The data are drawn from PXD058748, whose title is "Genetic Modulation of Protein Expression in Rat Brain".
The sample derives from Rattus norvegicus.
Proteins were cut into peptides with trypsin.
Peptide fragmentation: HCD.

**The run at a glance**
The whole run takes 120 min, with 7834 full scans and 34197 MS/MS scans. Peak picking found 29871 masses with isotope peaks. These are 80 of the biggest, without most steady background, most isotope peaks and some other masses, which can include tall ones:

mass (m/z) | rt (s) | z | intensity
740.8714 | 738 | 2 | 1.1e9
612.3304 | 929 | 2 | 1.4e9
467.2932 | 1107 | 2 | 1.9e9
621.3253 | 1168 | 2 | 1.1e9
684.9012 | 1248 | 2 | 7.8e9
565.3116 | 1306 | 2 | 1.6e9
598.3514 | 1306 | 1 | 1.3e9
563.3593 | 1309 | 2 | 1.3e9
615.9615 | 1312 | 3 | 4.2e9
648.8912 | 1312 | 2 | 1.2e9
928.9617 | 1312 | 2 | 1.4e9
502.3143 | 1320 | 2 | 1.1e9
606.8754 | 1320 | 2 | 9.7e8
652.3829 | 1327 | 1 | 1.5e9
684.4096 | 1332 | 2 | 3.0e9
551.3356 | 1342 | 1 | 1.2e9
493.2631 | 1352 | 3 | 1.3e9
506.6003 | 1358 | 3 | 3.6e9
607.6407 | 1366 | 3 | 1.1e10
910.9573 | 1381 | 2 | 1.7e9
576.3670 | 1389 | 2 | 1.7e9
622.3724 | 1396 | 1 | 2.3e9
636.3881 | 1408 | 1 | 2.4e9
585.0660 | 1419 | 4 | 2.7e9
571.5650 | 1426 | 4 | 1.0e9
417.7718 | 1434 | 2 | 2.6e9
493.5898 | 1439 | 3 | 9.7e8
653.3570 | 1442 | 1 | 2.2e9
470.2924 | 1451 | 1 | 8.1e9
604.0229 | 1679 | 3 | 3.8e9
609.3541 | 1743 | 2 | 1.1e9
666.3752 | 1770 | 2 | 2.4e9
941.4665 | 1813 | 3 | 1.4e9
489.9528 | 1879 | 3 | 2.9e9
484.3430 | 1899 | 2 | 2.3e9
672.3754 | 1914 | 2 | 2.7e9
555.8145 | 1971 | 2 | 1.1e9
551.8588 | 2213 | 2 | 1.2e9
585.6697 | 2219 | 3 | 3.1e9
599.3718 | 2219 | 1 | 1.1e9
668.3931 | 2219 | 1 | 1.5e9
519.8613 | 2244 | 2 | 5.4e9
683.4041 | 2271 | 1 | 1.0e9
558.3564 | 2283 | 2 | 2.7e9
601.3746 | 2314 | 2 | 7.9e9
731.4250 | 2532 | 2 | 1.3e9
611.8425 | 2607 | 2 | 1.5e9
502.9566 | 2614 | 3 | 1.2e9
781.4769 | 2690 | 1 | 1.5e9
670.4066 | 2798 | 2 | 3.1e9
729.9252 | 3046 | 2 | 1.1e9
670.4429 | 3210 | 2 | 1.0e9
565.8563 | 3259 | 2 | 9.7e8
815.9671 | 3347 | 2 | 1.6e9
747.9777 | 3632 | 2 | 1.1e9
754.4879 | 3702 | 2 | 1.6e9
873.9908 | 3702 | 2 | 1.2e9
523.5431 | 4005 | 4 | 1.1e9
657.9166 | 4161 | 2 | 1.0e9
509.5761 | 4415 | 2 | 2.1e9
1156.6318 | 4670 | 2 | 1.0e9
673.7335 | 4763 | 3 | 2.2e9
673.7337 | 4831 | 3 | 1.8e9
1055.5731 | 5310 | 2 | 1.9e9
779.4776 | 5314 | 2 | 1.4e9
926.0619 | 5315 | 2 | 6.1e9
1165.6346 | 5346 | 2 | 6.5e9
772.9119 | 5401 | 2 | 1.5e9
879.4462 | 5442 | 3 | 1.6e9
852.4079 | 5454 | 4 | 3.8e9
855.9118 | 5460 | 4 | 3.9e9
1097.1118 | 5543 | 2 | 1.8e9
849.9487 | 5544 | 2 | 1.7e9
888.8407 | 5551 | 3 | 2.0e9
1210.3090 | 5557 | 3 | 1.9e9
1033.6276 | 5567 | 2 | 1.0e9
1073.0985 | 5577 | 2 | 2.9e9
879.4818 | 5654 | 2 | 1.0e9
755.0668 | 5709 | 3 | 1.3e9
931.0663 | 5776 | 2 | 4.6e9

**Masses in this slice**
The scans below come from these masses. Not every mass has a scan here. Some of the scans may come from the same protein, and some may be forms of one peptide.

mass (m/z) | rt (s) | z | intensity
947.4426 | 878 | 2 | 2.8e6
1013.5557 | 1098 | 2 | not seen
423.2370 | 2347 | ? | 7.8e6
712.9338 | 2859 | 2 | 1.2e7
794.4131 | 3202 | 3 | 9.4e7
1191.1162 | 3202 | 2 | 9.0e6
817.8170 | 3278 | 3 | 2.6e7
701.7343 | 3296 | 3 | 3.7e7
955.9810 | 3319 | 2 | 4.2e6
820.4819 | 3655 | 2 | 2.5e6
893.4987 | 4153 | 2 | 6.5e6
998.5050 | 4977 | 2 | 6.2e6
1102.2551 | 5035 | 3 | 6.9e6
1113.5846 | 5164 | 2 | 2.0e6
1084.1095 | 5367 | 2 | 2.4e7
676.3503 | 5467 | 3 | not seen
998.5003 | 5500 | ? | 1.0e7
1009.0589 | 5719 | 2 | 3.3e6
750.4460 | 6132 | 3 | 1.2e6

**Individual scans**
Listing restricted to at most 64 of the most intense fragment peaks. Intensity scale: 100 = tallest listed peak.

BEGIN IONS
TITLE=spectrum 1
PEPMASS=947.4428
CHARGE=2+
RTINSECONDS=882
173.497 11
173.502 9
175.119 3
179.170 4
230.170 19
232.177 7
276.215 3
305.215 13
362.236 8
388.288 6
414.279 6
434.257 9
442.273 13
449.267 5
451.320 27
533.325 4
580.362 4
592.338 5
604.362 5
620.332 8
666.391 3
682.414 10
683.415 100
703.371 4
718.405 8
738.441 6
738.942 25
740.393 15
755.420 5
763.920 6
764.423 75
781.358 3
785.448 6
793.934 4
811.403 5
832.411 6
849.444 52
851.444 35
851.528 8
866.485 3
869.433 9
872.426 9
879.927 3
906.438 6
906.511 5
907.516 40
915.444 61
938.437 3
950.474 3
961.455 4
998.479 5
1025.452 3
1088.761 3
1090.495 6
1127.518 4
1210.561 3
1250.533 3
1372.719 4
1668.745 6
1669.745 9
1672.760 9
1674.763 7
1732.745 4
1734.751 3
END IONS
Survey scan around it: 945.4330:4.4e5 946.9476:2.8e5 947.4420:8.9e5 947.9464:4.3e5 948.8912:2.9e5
Fragment assignments:
451.32  y1
580.36  y2
740.39  y3
869.43  y4
998.48  y5
1127.52  y6
362.24  b1
449.27  b2
620.33  b4
1025.45  b7
1210.56  y7-CH4SO
703.37  b5-CH4SO
832.41  b6-CH4SO
961.46  b7-CH4SO
1090.50  b8-CH4SO
1250.53  b9-CH4SO
592.34  a4
915.44  precursor-CH4SO 2+
938.44  precursor-H2O 2+
305.22  tag ion
Best match: (tmtpro)-GSGNM(ox)EEEC(cam)EK(tmtpro)
Estimated confidence: 90%
Source protein: GDNF family receptor alpha-2 (Gfra2, O35977)

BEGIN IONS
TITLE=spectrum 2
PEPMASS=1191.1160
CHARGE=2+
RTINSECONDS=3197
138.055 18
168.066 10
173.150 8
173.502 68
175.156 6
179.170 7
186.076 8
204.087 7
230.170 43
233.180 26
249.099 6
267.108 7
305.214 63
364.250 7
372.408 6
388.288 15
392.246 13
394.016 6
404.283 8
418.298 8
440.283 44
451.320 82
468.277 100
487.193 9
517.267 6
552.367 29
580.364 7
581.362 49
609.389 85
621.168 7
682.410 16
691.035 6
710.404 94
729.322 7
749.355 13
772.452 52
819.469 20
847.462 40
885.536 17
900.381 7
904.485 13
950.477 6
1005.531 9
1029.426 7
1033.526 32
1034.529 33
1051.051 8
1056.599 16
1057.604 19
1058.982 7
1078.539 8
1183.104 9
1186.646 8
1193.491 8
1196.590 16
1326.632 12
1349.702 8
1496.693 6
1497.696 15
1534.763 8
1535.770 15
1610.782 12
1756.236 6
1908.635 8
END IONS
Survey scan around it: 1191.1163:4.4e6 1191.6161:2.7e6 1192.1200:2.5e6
Fragment assignments:
451.32  y1
552.37  y2
609.39  y3
772.45  y4
885.54  y5
1056.60  y7
1534.76  y11
468.28  b1
581.36  b2
710.40  b3
847.46  b4
904.49  b5
1033.53  b6
1196.59  b7
1496.69  b10
440.28  a1
682.41  a3
819.47  a4
1005.53  a6
249.10  int(EH-H2O)
267.11  int(EH)
487.19  int(HGEY)
305.21  tag ion
1034.53  b6 M+1
1057.60  y7 M+1
Best match: (tmtpro)-YLEHGEYEGNLYGTK(tmtpro)
Estimated confidence: 99%
Source protein: Protein associated with LIN7 2, MAGUK p55 family member (Pals2, B5DFE0)

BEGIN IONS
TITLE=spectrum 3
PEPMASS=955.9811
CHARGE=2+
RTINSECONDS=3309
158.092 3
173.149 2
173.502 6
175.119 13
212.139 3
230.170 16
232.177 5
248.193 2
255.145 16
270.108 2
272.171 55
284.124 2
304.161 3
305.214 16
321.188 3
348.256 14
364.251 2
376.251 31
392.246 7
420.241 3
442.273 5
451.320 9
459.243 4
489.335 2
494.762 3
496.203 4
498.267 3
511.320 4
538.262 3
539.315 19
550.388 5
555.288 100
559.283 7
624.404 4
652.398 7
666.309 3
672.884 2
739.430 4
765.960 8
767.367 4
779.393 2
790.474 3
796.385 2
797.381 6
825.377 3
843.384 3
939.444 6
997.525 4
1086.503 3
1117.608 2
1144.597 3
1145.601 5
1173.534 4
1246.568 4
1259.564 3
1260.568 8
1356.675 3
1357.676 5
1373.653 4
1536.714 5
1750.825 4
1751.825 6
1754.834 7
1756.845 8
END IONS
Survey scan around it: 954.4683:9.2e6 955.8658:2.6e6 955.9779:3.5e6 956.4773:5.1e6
Fragment assignments:
175.12  y1
272.17  y2
498.27  y4
555.29  y5
767.37  y7
1259.56  y13
376.25  b1
539.32  b2
652.40  b3
739.43  b4
997.53  b8
1144.60  b9
1356.68  b11
158.09  y1-NH3
255.15  y2-NH3
538.26  y5-NH3
348.26  a1
511.32  a2
624.40  a3
270.11  int(PDG)
284.12  int(GPE)
496.20  int(PDGPE)
305.21  tag ion
1145.60  b9 M+1
Best match: (tmtpro)-AYLSSGGGFPDGPEPR
Estimated confidence: 99%
Source protein: Splicing regulator ARVCF (Arvcf, B4F7F3)

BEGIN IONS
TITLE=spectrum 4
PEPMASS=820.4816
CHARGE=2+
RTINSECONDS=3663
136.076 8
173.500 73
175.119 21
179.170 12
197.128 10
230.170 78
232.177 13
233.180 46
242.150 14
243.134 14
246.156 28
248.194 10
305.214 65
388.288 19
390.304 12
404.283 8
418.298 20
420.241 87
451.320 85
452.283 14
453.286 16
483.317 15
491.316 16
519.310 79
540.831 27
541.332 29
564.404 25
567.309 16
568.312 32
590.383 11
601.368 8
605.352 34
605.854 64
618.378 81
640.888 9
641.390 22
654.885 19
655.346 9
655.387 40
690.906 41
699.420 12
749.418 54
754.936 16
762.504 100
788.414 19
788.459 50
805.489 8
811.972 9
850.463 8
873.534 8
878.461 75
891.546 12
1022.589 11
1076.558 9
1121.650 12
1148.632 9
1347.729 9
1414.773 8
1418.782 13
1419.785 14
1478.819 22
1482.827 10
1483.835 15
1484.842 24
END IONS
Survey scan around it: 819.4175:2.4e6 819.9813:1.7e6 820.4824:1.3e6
Fragment assignments:
451.32  y1
564.40  y2
762.50  y4
891.55  y5
1022.59  y6
1121.65  y7
420.24  b1
519.31  b2
618.38  b3
749.42  b4
878.46  b5
1076.56  b7
873.53  y5-H2O
491.32  a2
590.38  a3
850.46  a5
811.97  precursor-NH3 2+
305.21  tag ion
Best match: (tmtpro)-DVVMEPTIK(tmtpro)
Estimated confidence: 99%
Source protein: RNA cytidine acetyltransferase (Nat10, A6HNS0)

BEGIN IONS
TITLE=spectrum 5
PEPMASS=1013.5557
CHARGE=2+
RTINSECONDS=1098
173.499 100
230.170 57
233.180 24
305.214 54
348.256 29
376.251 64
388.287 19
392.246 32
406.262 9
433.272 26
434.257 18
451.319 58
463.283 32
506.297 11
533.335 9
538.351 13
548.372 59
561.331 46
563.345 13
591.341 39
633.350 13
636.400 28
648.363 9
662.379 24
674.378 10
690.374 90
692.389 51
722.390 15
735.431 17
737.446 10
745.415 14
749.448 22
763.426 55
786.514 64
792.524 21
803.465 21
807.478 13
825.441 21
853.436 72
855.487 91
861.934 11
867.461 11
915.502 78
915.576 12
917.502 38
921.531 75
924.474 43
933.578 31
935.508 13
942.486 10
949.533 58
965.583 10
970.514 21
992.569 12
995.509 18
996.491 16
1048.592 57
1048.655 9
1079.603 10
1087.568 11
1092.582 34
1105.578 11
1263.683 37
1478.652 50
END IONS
Fragment assignments:
451.32  y1
636.40  y3
737.45  y4
921.53  y6
992.57  y7
1079.60  y8
1263.68  y10
392.25  b1
463.28  b2
591.34  b3
692.39  b4
763.43  b5
1105.58  b9
674.38  b4-H2O
745.42  b5-H2O
1087.57  b9-H2O
563.35  a3
735.43  a5
305.21  tag ion
Best match: (tmtpro)-SAQTAPSSAPSTGQK(tmtpro)
Estimated confidence: 99%
Source protein: Nucleoporin 214 (Nup214, D4ACK1)

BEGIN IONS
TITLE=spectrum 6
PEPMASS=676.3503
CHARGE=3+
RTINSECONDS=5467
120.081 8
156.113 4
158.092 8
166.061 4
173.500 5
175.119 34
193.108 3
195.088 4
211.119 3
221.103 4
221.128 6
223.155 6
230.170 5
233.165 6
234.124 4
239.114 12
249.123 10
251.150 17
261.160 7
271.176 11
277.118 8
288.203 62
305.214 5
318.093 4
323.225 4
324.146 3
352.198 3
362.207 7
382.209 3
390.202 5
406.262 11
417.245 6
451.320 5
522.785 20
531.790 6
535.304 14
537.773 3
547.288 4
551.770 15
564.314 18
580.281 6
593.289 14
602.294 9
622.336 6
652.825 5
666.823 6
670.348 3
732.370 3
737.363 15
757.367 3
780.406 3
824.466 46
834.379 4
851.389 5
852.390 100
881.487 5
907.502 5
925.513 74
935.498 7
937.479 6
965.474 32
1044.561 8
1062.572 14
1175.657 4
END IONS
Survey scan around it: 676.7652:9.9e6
Fragment assignments:
175.12  y1
288.20  y2
417.25  y3
564.31  y4
824.47  y6
925.51  y7
1062.57  y8
531.79  y8 2+
1175.66  y9
406.26  b1
535.30  b2
622.34  b3
737.36  b4
852.39  b5
965.47  b6
551.77  b7 2+
602.29  b8 2+
732.37  b10 2+
158.09  y1-NH3
271.18  y2-NH3
547.29  y4-NH3
907.50  y7-H2O
1044.56  y8-H2O
522.79  y8-H2O 2+
834.38  b5-H2O
593.29  b8-H2O 2+
666.82  b9-H2O 2+
937.48  a6
670.35  precursor-H2O 3+
211.12  int(HT-CO)
221.10  int(HT-H2O)
221.13  int(TF-CO)
223.16  int(LH-CO)
233.17  int(FL-CO)
239.11  int(HT)
249.12  int(TF)
251.15  int(LH)
261.16  int(FL)
277.12  int(FE)
318.09  int(SDD)
352.20  int(LHT)
362.21  int(TFL)
390.20  int(LFE)
120.08  Imm-F
305.21  tag ion
Best match: (tmtpro)-TESDDLHTFLFEIR
Estimated confidence: 99%
Source protein: Nucleoporin 214 (Nup214, D4ACK1)

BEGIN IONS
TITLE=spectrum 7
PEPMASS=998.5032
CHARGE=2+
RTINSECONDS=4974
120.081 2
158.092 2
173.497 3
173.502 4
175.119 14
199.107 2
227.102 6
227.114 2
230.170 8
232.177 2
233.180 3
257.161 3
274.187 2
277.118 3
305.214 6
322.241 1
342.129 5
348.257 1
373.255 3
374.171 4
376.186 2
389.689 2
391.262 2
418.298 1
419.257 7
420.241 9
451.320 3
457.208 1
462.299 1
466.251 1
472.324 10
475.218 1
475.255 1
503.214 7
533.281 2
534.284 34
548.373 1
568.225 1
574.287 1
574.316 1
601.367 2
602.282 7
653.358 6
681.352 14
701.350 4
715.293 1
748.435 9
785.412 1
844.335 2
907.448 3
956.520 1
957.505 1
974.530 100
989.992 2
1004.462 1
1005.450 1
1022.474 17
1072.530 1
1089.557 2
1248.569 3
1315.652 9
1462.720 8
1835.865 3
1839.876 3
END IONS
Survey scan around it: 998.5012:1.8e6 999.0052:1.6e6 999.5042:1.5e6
Fragment assignments:
175.12  y1
274.19  y2
373.26  y3
472.32  y4
601.37  y5
748.44  y6
974.53  y8
1089.56  y9
1315.65  y11
1462.72  y12
419.26  b1
534.28  b2
681.35  b3
907.45  b5
1022.47  b6
1248.57  b8
158.09  y1-NH3
257.16  y2-NH3
956.52  y8-H2O
957.51  y8-NH3
1072.53  y9-NH3
1004.46  b6-H2O
1005.45  b6-NH3
391.26  a1
653.36  a3
989.99  precursor-NH3 2+
199.11  int(PE-CO)
227.10  int(PE)
277.12  int(EF)
342.13  int(PED)
374.17  int(FPE)
376.19  int(FEV)
475.26  int(FEVV)
503.21  int(PEFE)
568.23  int(PEDPE)
602.28  int(PEFEV)
701.35  int(PEFEVV)
715.29  int(PEDPEF)
120.08  Imm-F
305.21  tag ion
Best match: (tmtpro)-NDFPEDPEFEVVVR
Estimated confidence: 99%
Source protein: Phosphatidylinositol 4-kinase type 2-alpha (Pi4k2a, Q99M64)

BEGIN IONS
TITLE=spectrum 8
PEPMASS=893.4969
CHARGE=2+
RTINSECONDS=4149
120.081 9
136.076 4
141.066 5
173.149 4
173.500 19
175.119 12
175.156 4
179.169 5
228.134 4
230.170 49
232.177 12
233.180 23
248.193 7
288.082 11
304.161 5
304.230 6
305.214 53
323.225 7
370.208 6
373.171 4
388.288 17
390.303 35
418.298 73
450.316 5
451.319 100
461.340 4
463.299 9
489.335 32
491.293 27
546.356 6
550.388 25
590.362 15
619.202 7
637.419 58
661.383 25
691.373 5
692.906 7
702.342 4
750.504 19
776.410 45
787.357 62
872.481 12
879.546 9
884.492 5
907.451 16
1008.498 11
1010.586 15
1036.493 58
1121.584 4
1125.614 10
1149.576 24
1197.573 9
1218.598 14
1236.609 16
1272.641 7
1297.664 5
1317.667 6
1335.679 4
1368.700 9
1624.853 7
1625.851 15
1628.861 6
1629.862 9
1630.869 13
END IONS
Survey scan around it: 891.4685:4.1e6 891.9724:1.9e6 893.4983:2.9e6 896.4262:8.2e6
Fragment assignments:
451.32  y1
550.39  y2
637.42  y3
750.50  y4
879.55  y5
1010.59  y6
1125.61  y7
1297.66  y9
1368.70  y10
418.30  b1
489.34  b2
546.36  b3
661.38  b4
776.41  b5
907.45  b6
1036.49  b7
1149.58  b8
1236.61  b9
1335.68  b10
1218.60  b9-H2O
1317.67  b10-H2O
390.30  a1
461.34  a2
1008.50  a7
1121.58  a8
884.49  precursor-H2O 2+
288.08  int(GDD)
305.21  tag ion
Best match: (tmtpro)-LAGDDMEISVK(tmtpro)
Estimated confidence: 99%
Source protein: Calpain-1 catalytic subunit (Capn1, P97571)

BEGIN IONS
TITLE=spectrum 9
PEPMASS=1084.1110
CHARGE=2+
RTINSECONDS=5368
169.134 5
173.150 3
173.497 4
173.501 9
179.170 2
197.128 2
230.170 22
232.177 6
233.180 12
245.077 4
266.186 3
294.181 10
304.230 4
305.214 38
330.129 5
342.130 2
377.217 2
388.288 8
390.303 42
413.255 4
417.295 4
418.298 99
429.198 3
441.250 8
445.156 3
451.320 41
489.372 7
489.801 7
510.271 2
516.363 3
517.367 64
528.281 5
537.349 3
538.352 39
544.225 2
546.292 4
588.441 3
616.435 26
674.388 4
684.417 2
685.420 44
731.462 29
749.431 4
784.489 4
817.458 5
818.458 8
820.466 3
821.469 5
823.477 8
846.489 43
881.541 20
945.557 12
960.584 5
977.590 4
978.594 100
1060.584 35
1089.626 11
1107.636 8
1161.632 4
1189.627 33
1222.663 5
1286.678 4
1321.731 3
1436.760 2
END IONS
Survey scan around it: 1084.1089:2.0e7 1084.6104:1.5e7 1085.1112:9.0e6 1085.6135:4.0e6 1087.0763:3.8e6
Fragment assignments:
451.32  y1
538.35  y2
685.42  y3
784.49  y4
881.54  y5
978.59  y6
1107.64  y7
1222.66  y8
1321.73  y9
1436.76  y10
418.30  b1
517.37  b2
616.44  b3
731.46  b4
846.49  b5
945.56  b6
1060.58  b7
1189.63  b8
1286.68  b9
960.58  y6-H2O
1089.63  y7-H2O
390.30  a1
489.37  a2
588.44  a3
1161.63  a8
169.13  int(PV-CO)
197.13  int(PV)
245.08  int(DE)
294.18  int(PPV)
330.13  int(VDD)
342.13  int(DEP)
429.20  int(VVDD)
441.25  int(PPVF)
445.16  int(DDVD)
528.28  int(PPVFS)
305.21  tag ion
Best match: (tmtpro)-IVVDDVDEPPVFSK(tmtpro)
Estimated confidence: 99%
Source protein: Cadherin-6 (Cdh6, P55280)

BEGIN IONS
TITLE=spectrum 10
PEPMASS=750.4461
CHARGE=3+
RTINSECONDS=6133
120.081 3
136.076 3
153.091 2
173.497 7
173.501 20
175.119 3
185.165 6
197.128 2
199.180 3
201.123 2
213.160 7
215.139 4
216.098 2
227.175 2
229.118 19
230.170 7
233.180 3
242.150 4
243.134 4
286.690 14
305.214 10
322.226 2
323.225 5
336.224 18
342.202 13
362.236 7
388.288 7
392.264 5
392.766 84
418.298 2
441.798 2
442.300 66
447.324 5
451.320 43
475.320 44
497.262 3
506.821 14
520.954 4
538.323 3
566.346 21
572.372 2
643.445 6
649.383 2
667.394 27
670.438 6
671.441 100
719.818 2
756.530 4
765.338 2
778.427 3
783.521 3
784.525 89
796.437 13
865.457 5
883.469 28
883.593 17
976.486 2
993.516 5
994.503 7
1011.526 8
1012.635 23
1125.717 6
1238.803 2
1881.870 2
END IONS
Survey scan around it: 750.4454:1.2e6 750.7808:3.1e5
Fragment assignments:
451.32  y1
566.35  y2
667.39  y3
796.44  y4
883.47  y5
1011.53  y6
362.24  b1
475.32  b2
572.37  b3
671.44  b4
784.53  b5
883.59  b6
1012.64  b7
1125.72  b8
1238.80  b9
649.38  y3-H2O
778.43  y4-H2O
865.46  y5-H2O
993.52  y6-H2O
994.50  y6-NH3
497.26  y6-H2O 2+
447.32  a2
643.45  a4
756.53  a5
185.17  int(VL-CO)
197.13  int(PV)
199.18  int(LL-CO)
201.12  int(VE-CO)
213.16  int(VL)
215.14  int(EL-CO)
216.10  int(QS)
227.18  int(LL)
229.12  int(VE)
242.15  int(LQ)
243.13  int(EL)
342.20  int(LVE)
538.32  int(PVLVE)
305.21  tag ion
Best match: (tmtpro)-GLPVLVELLQSETDK(tmtpro)
Estimated confidence: 99%
Source protein: Splicing regulator ARVCF (Arvcf, B4F7F3)

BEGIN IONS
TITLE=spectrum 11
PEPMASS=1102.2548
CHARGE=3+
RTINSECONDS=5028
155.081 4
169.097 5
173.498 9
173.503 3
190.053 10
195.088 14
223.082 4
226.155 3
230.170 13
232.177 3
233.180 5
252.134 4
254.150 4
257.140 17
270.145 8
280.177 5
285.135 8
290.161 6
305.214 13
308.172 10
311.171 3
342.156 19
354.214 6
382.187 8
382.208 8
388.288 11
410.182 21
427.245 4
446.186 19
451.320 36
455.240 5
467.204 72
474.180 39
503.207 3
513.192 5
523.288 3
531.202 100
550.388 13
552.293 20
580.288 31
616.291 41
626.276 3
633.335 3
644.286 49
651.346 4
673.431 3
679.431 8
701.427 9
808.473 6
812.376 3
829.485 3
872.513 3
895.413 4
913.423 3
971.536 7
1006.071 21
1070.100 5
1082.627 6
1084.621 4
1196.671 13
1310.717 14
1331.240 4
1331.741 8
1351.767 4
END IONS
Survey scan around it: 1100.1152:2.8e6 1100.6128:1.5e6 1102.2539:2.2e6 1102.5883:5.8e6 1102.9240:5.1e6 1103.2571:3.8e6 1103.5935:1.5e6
Fragment assignments:
451.32  y1
550.39  y2
679.43  y3
808.47  y4
971.54  y5
1084.62  y6
1310.72  y8
1006.07  y12 2+
1070.10  y14 2+
1196.67  y17 2+
1331.24  y20 2+
190.05  b1
474.18  b3
531.20  b4
644.29  b5
812.38  b7
913.42  b8
410.18  b3-CH4SO
467.20  b4-CH4SO
513.19  b4-H2O
580.29  b5-CH4SO
626.28  b5-H2O
895.41  b8-H2O
446.19  a3
503.21  a4
616.29  a5
155.08  int(PG)
169.10  int(PA)
195.09  int(HG)
252.13  int(PAT-H2O)
254.15  int(PGV)
257.14  int(FH-CO)
270.15  int(PAT)
285.14  int(FH)
308.17  int(HGI)
311.17  int(PGVG)
342.16  int(FHG)
382.21  int(PGVGA)
455.24  int(FHGI)
523.29  int(PATPGV)
701.43  int(PGNK(tmtpro))
305.21  tag ion
1331.74  y20 2+ M+1
Best match: (ac)-M(ox)FHGIPATPGVGAPGNK(tmtpro)PELYEEVK(tmtpro)
Estimated confidence: 99%
Source protein: Vacuolar protein sorting-associated protein 28 homolog (Vps28, A0A0H2UHM0)

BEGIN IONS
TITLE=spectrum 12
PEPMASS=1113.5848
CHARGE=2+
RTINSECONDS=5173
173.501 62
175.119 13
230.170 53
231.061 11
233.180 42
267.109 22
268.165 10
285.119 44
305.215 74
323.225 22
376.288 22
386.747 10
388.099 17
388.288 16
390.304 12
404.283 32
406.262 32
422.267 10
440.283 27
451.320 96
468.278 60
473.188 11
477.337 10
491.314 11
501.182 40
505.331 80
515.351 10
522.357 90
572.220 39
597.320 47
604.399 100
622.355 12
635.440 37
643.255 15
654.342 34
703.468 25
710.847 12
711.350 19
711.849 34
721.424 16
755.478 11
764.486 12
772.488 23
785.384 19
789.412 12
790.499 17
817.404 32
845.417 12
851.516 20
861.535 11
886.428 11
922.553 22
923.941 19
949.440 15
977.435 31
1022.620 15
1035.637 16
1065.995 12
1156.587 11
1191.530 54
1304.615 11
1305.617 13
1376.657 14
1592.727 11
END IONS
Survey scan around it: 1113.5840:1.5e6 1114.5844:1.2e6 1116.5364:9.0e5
Fragment assignments:
451.32  y1
522.36  y2
635.44  y3
764.49  y4
851.52  y5
922.55  y6
1035.64  y7
468.28  b1
597.32  b2
654.34  b3
817.40  b4
977.44  b5
1191.53  b7
1304.62  b8
505.33  y2-NH3
440.28  a1
789.41  a4
949.44  a5
305.22  tag ion
1305.62  b8 M+1
Best match: (tmtpro)-YEGYC(cam)VDLASEIAK(tmtpro)
Estimated confidence: 99%
Source protein: Glutamate receptor 4 (Gria4, P19493)

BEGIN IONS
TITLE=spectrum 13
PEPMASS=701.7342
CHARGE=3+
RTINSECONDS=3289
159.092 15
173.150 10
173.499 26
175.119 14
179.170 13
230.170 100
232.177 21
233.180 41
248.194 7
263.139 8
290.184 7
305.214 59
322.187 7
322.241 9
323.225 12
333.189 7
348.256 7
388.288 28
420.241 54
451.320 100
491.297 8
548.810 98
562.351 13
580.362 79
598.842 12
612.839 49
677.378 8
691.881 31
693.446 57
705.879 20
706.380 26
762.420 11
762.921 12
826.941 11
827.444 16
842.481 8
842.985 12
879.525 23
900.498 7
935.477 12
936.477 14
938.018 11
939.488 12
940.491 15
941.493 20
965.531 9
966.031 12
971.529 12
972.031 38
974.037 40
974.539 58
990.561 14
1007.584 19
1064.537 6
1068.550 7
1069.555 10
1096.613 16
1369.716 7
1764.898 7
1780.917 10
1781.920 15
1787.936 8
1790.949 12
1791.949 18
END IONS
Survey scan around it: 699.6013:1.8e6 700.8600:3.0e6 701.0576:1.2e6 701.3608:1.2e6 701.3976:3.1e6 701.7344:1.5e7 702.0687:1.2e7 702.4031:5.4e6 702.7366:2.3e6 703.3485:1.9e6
Fragment assignments:
451.32  y1
580.36  y2
693.45  y3
879.53  y4
1007.58  y5
842.48  y8 2+
420.24  b1
491.30  b3 2+
1096.61  b4
548.81  b4 2+
612.84  b5 2+
705.88  b6 2+
762.42  b7 2+
826.94  b8 2+
562.35  y2-H2O
990.56  y5-NH3
677.38  int(K(tmtpro)ED)
159.09  Imm-W
305.21  tag ion
706.38  b6 2+ M+1
762.92  b7 2+ M+1
827.44  b8 2+ M+1
842.99  y8 2+ M+1
Best match: (tmtpro)-DK(tmtpro)EDQWLEK(tmtpro)
Estimated confidence: 99%
Source protein: Neural cell adhesion molecule 2 (Ncam2, A0ABK0LEM6)

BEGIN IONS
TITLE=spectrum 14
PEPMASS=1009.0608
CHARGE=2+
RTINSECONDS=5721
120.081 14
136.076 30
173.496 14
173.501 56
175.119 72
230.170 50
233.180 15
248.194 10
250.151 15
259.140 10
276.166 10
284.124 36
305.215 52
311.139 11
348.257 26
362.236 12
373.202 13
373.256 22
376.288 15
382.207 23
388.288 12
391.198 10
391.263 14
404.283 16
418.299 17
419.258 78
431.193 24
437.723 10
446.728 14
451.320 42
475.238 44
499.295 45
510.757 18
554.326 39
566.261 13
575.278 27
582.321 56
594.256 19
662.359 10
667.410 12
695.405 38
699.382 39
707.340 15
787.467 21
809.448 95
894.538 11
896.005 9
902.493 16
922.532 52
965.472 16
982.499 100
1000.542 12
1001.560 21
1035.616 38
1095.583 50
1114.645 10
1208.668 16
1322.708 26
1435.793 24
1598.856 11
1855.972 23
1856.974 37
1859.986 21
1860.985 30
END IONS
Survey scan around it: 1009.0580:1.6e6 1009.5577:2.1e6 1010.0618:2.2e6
Fragment assignments:
175.12  y1
276.17  y2
699.38  y5
982.50  y8
1095.58  y9
1208.67  y10
1322.71  y11
1435.79  y12
1598.86  y13
419.26  b1
582.32  b2
695.41  b3
809.45  b4
922.53  b5
1035.62  b6
259.14  y2-NH3
965.47  y8-NH3
391.26  a1
554.33  a2
667.41  a3
894.54  a5
1000.54  precursor-NH3 2+
284.12  int(PGE)
311.14  int(FY)
391.20  int(YLN)
431.19  int(PGEF)
594.26  int(PGEFY)
707.34  int(PGEFYI)
120.08  Imm-F
136.08  Imm-Y
305.22  tag ion
Best match: (tmtpro)-NYLNILPGEFYITR
Estimated confidence: 99%
Source protein: FERRY endosomal RAB5 effector complex subunit 3 (Ferry3, D4A770)

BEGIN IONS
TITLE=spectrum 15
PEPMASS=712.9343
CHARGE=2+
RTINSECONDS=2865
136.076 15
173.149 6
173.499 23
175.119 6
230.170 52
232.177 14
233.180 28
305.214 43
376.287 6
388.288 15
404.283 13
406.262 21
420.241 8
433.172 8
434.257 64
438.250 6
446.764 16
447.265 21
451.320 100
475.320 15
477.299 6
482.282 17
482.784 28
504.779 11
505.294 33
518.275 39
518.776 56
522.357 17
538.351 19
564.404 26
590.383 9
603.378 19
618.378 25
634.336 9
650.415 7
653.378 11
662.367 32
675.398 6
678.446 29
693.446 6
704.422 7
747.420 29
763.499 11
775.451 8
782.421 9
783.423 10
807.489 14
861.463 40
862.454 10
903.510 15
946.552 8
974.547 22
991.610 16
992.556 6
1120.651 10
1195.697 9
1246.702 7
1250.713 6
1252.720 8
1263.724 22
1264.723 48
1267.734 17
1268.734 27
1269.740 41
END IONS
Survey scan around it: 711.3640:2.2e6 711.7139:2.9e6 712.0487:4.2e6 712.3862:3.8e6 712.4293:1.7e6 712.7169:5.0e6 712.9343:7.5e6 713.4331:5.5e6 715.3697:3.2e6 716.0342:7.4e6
Fragment assignments:
451.32  y1
564.40  y2
678.45  y3
807.49  y4
505.29  b2
618.38  b3
747.42  b4
861.46  b5
974.55  b6
477.30  a2
590.38  a3
946.55  a6
704.42  precursor-NH3 2+
305.21  tag ion
Best match: (tmtpro)-AEIENIK(tmtpro)
Estimated confidence: 70%
Could also be: another sequence or form [30%]

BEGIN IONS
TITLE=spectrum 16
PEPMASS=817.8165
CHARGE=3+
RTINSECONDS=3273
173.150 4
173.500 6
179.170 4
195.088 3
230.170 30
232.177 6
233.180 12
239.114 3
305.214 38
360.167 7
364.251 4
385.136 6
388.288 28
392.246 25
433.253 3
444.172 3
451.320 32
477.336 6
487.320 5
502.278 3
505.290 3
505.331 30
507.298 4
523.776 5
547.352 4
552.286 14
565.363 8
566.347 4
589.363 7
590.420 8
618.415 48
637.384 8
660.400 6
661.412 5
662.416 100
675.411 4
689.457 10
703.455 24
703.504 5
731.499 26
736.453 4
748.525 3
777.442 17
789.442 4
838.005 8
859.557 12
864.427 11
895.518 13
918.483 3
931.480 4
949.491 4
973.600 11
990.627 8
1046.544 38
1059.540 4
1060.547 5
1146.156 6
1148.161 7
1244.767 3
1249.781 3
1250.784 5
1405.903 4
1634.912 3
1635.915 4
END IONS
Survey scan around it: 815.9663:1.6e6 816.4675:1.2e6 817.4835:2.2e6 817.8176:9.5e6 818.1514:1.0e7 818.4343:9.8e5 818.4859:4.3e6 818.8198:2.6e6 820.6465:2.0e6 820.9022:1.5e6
Fragment assignments:
451.32  y1
565.36  y2
662.42  y3
777.44  y4
949.49  y6
1046.54  y7
523.78  y7 2+
392.25  b1
505.33  b2
618.42  b3
731.50  b4
859.56  b5
973.60  b6
1405.90  b7
703.46  b7 2+
838.01  b10 2+
895.52  b11 2+
547.35  y2-H2O
931.48  y6-H2O
487.32  b2-H2O
364.25  a1
477.34  a2
590.42  a3
703.50  a4
385.14  int(PGDD)
675.41  int(QNK(tmtpro))
305.21  tag ion
Best match: (tmtpro)-SLLIQNK(tmtpro)PGDDPNK(tmtpro)
Estimated confidence: 99%
Source protein: Nucleoporin 214 (Nup214, D4ACK1)

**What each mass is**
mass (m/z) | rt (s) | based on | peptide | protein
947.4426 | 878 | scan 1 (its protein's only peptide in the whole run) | (tmtpro)-GSGNM(ox)EEEC(cam)EK(tmtpro) | Gfra2 (rests on one peptide)
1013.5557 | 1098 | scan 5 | (tmtpro)-SAQTAPSSAPSTGQK(tmtpro) | Nup214
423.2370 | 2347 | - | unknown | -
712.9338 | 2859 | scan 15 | (tmtpro)-AEIENIK(tmtpro) (uncertain) | -
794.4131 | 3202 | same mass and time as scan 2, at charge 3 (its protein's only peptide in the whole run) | (tmtpro)-YLEHGEYEGNLYGTK(tmtpro) | Pals2 (rests on one peptide)
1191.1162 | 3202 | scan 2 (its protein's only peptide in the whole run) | (tmtpro)-YLEHGEYEGNLYGTK(tmtpro) | Pals2 (rests on one peptide)
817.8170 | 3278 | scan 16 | (tmtpro)-SLLIQNK(tmtpro)PGDDPNK(tmtpro) | Nup214
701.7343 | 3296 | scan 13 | (tmtpro)-DK(tmtpro)EDQWLEK(tmtpro) | Ncam2
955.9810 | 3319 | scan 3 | (tmtpro)-AYLSSGGGFPDGPEPR | Arvcf
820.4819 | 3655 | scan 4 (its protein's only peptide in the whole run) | (tmtpro)-DVVMEPTIK(tmtpro) | Nat10 (rests on one peptide)
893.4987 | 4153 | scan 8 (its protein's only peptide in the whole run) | (tmtpro)-LAGDDMEISVK(tmtpro) | Capn1 (rests on one peptide)
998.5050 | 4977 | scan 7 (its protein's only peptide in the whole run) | (tmtpro)-NDFPEDPEFEVVVR | Pi4k2a (rests on one peptide)
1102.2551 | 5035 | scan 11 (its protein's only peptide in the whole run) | (ac)-M(ox)FHGIPATPGVGAPGNK(tmtpro)PELYEEVK(tmtpro) | Vps28 (rests on one peptide)
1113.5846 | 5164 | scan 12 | (tmtpro)-YEGYC(cam)VDLASEIAK(tmtpro) | Gria4
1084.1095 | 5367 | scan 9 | (tmtpro)-IVVDDVDEPPVFSK(tmtpro) | Cdh6
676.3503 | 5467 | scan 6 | (tmtpro)-TESDDLHTFLFEIR | Nup214
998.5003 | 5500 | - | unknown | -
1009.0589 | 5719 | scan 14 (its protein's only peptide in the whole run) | (tmtpro)-NYLNILPGEFYITR | Ferry3 (rests on one peptide)
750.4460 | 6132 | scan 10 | (tmtpro)-GLPVLVELLQSETDK(tmtpro) | Arvcf

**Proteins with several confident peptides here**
- Scans 3 and 10: 2 peptides of Splicing regulator ARVCF (Arvcf, B4F7F3). These scans cover residues 182-197 and 705-719 of its 973 residues.
- Scans 5, 6 and 16: 3 peptides of Nucleoporin 214 (Nup214, D4ACK1). These scans cover residues 66-79, 647-661 and 738-751 of its 2143 residues.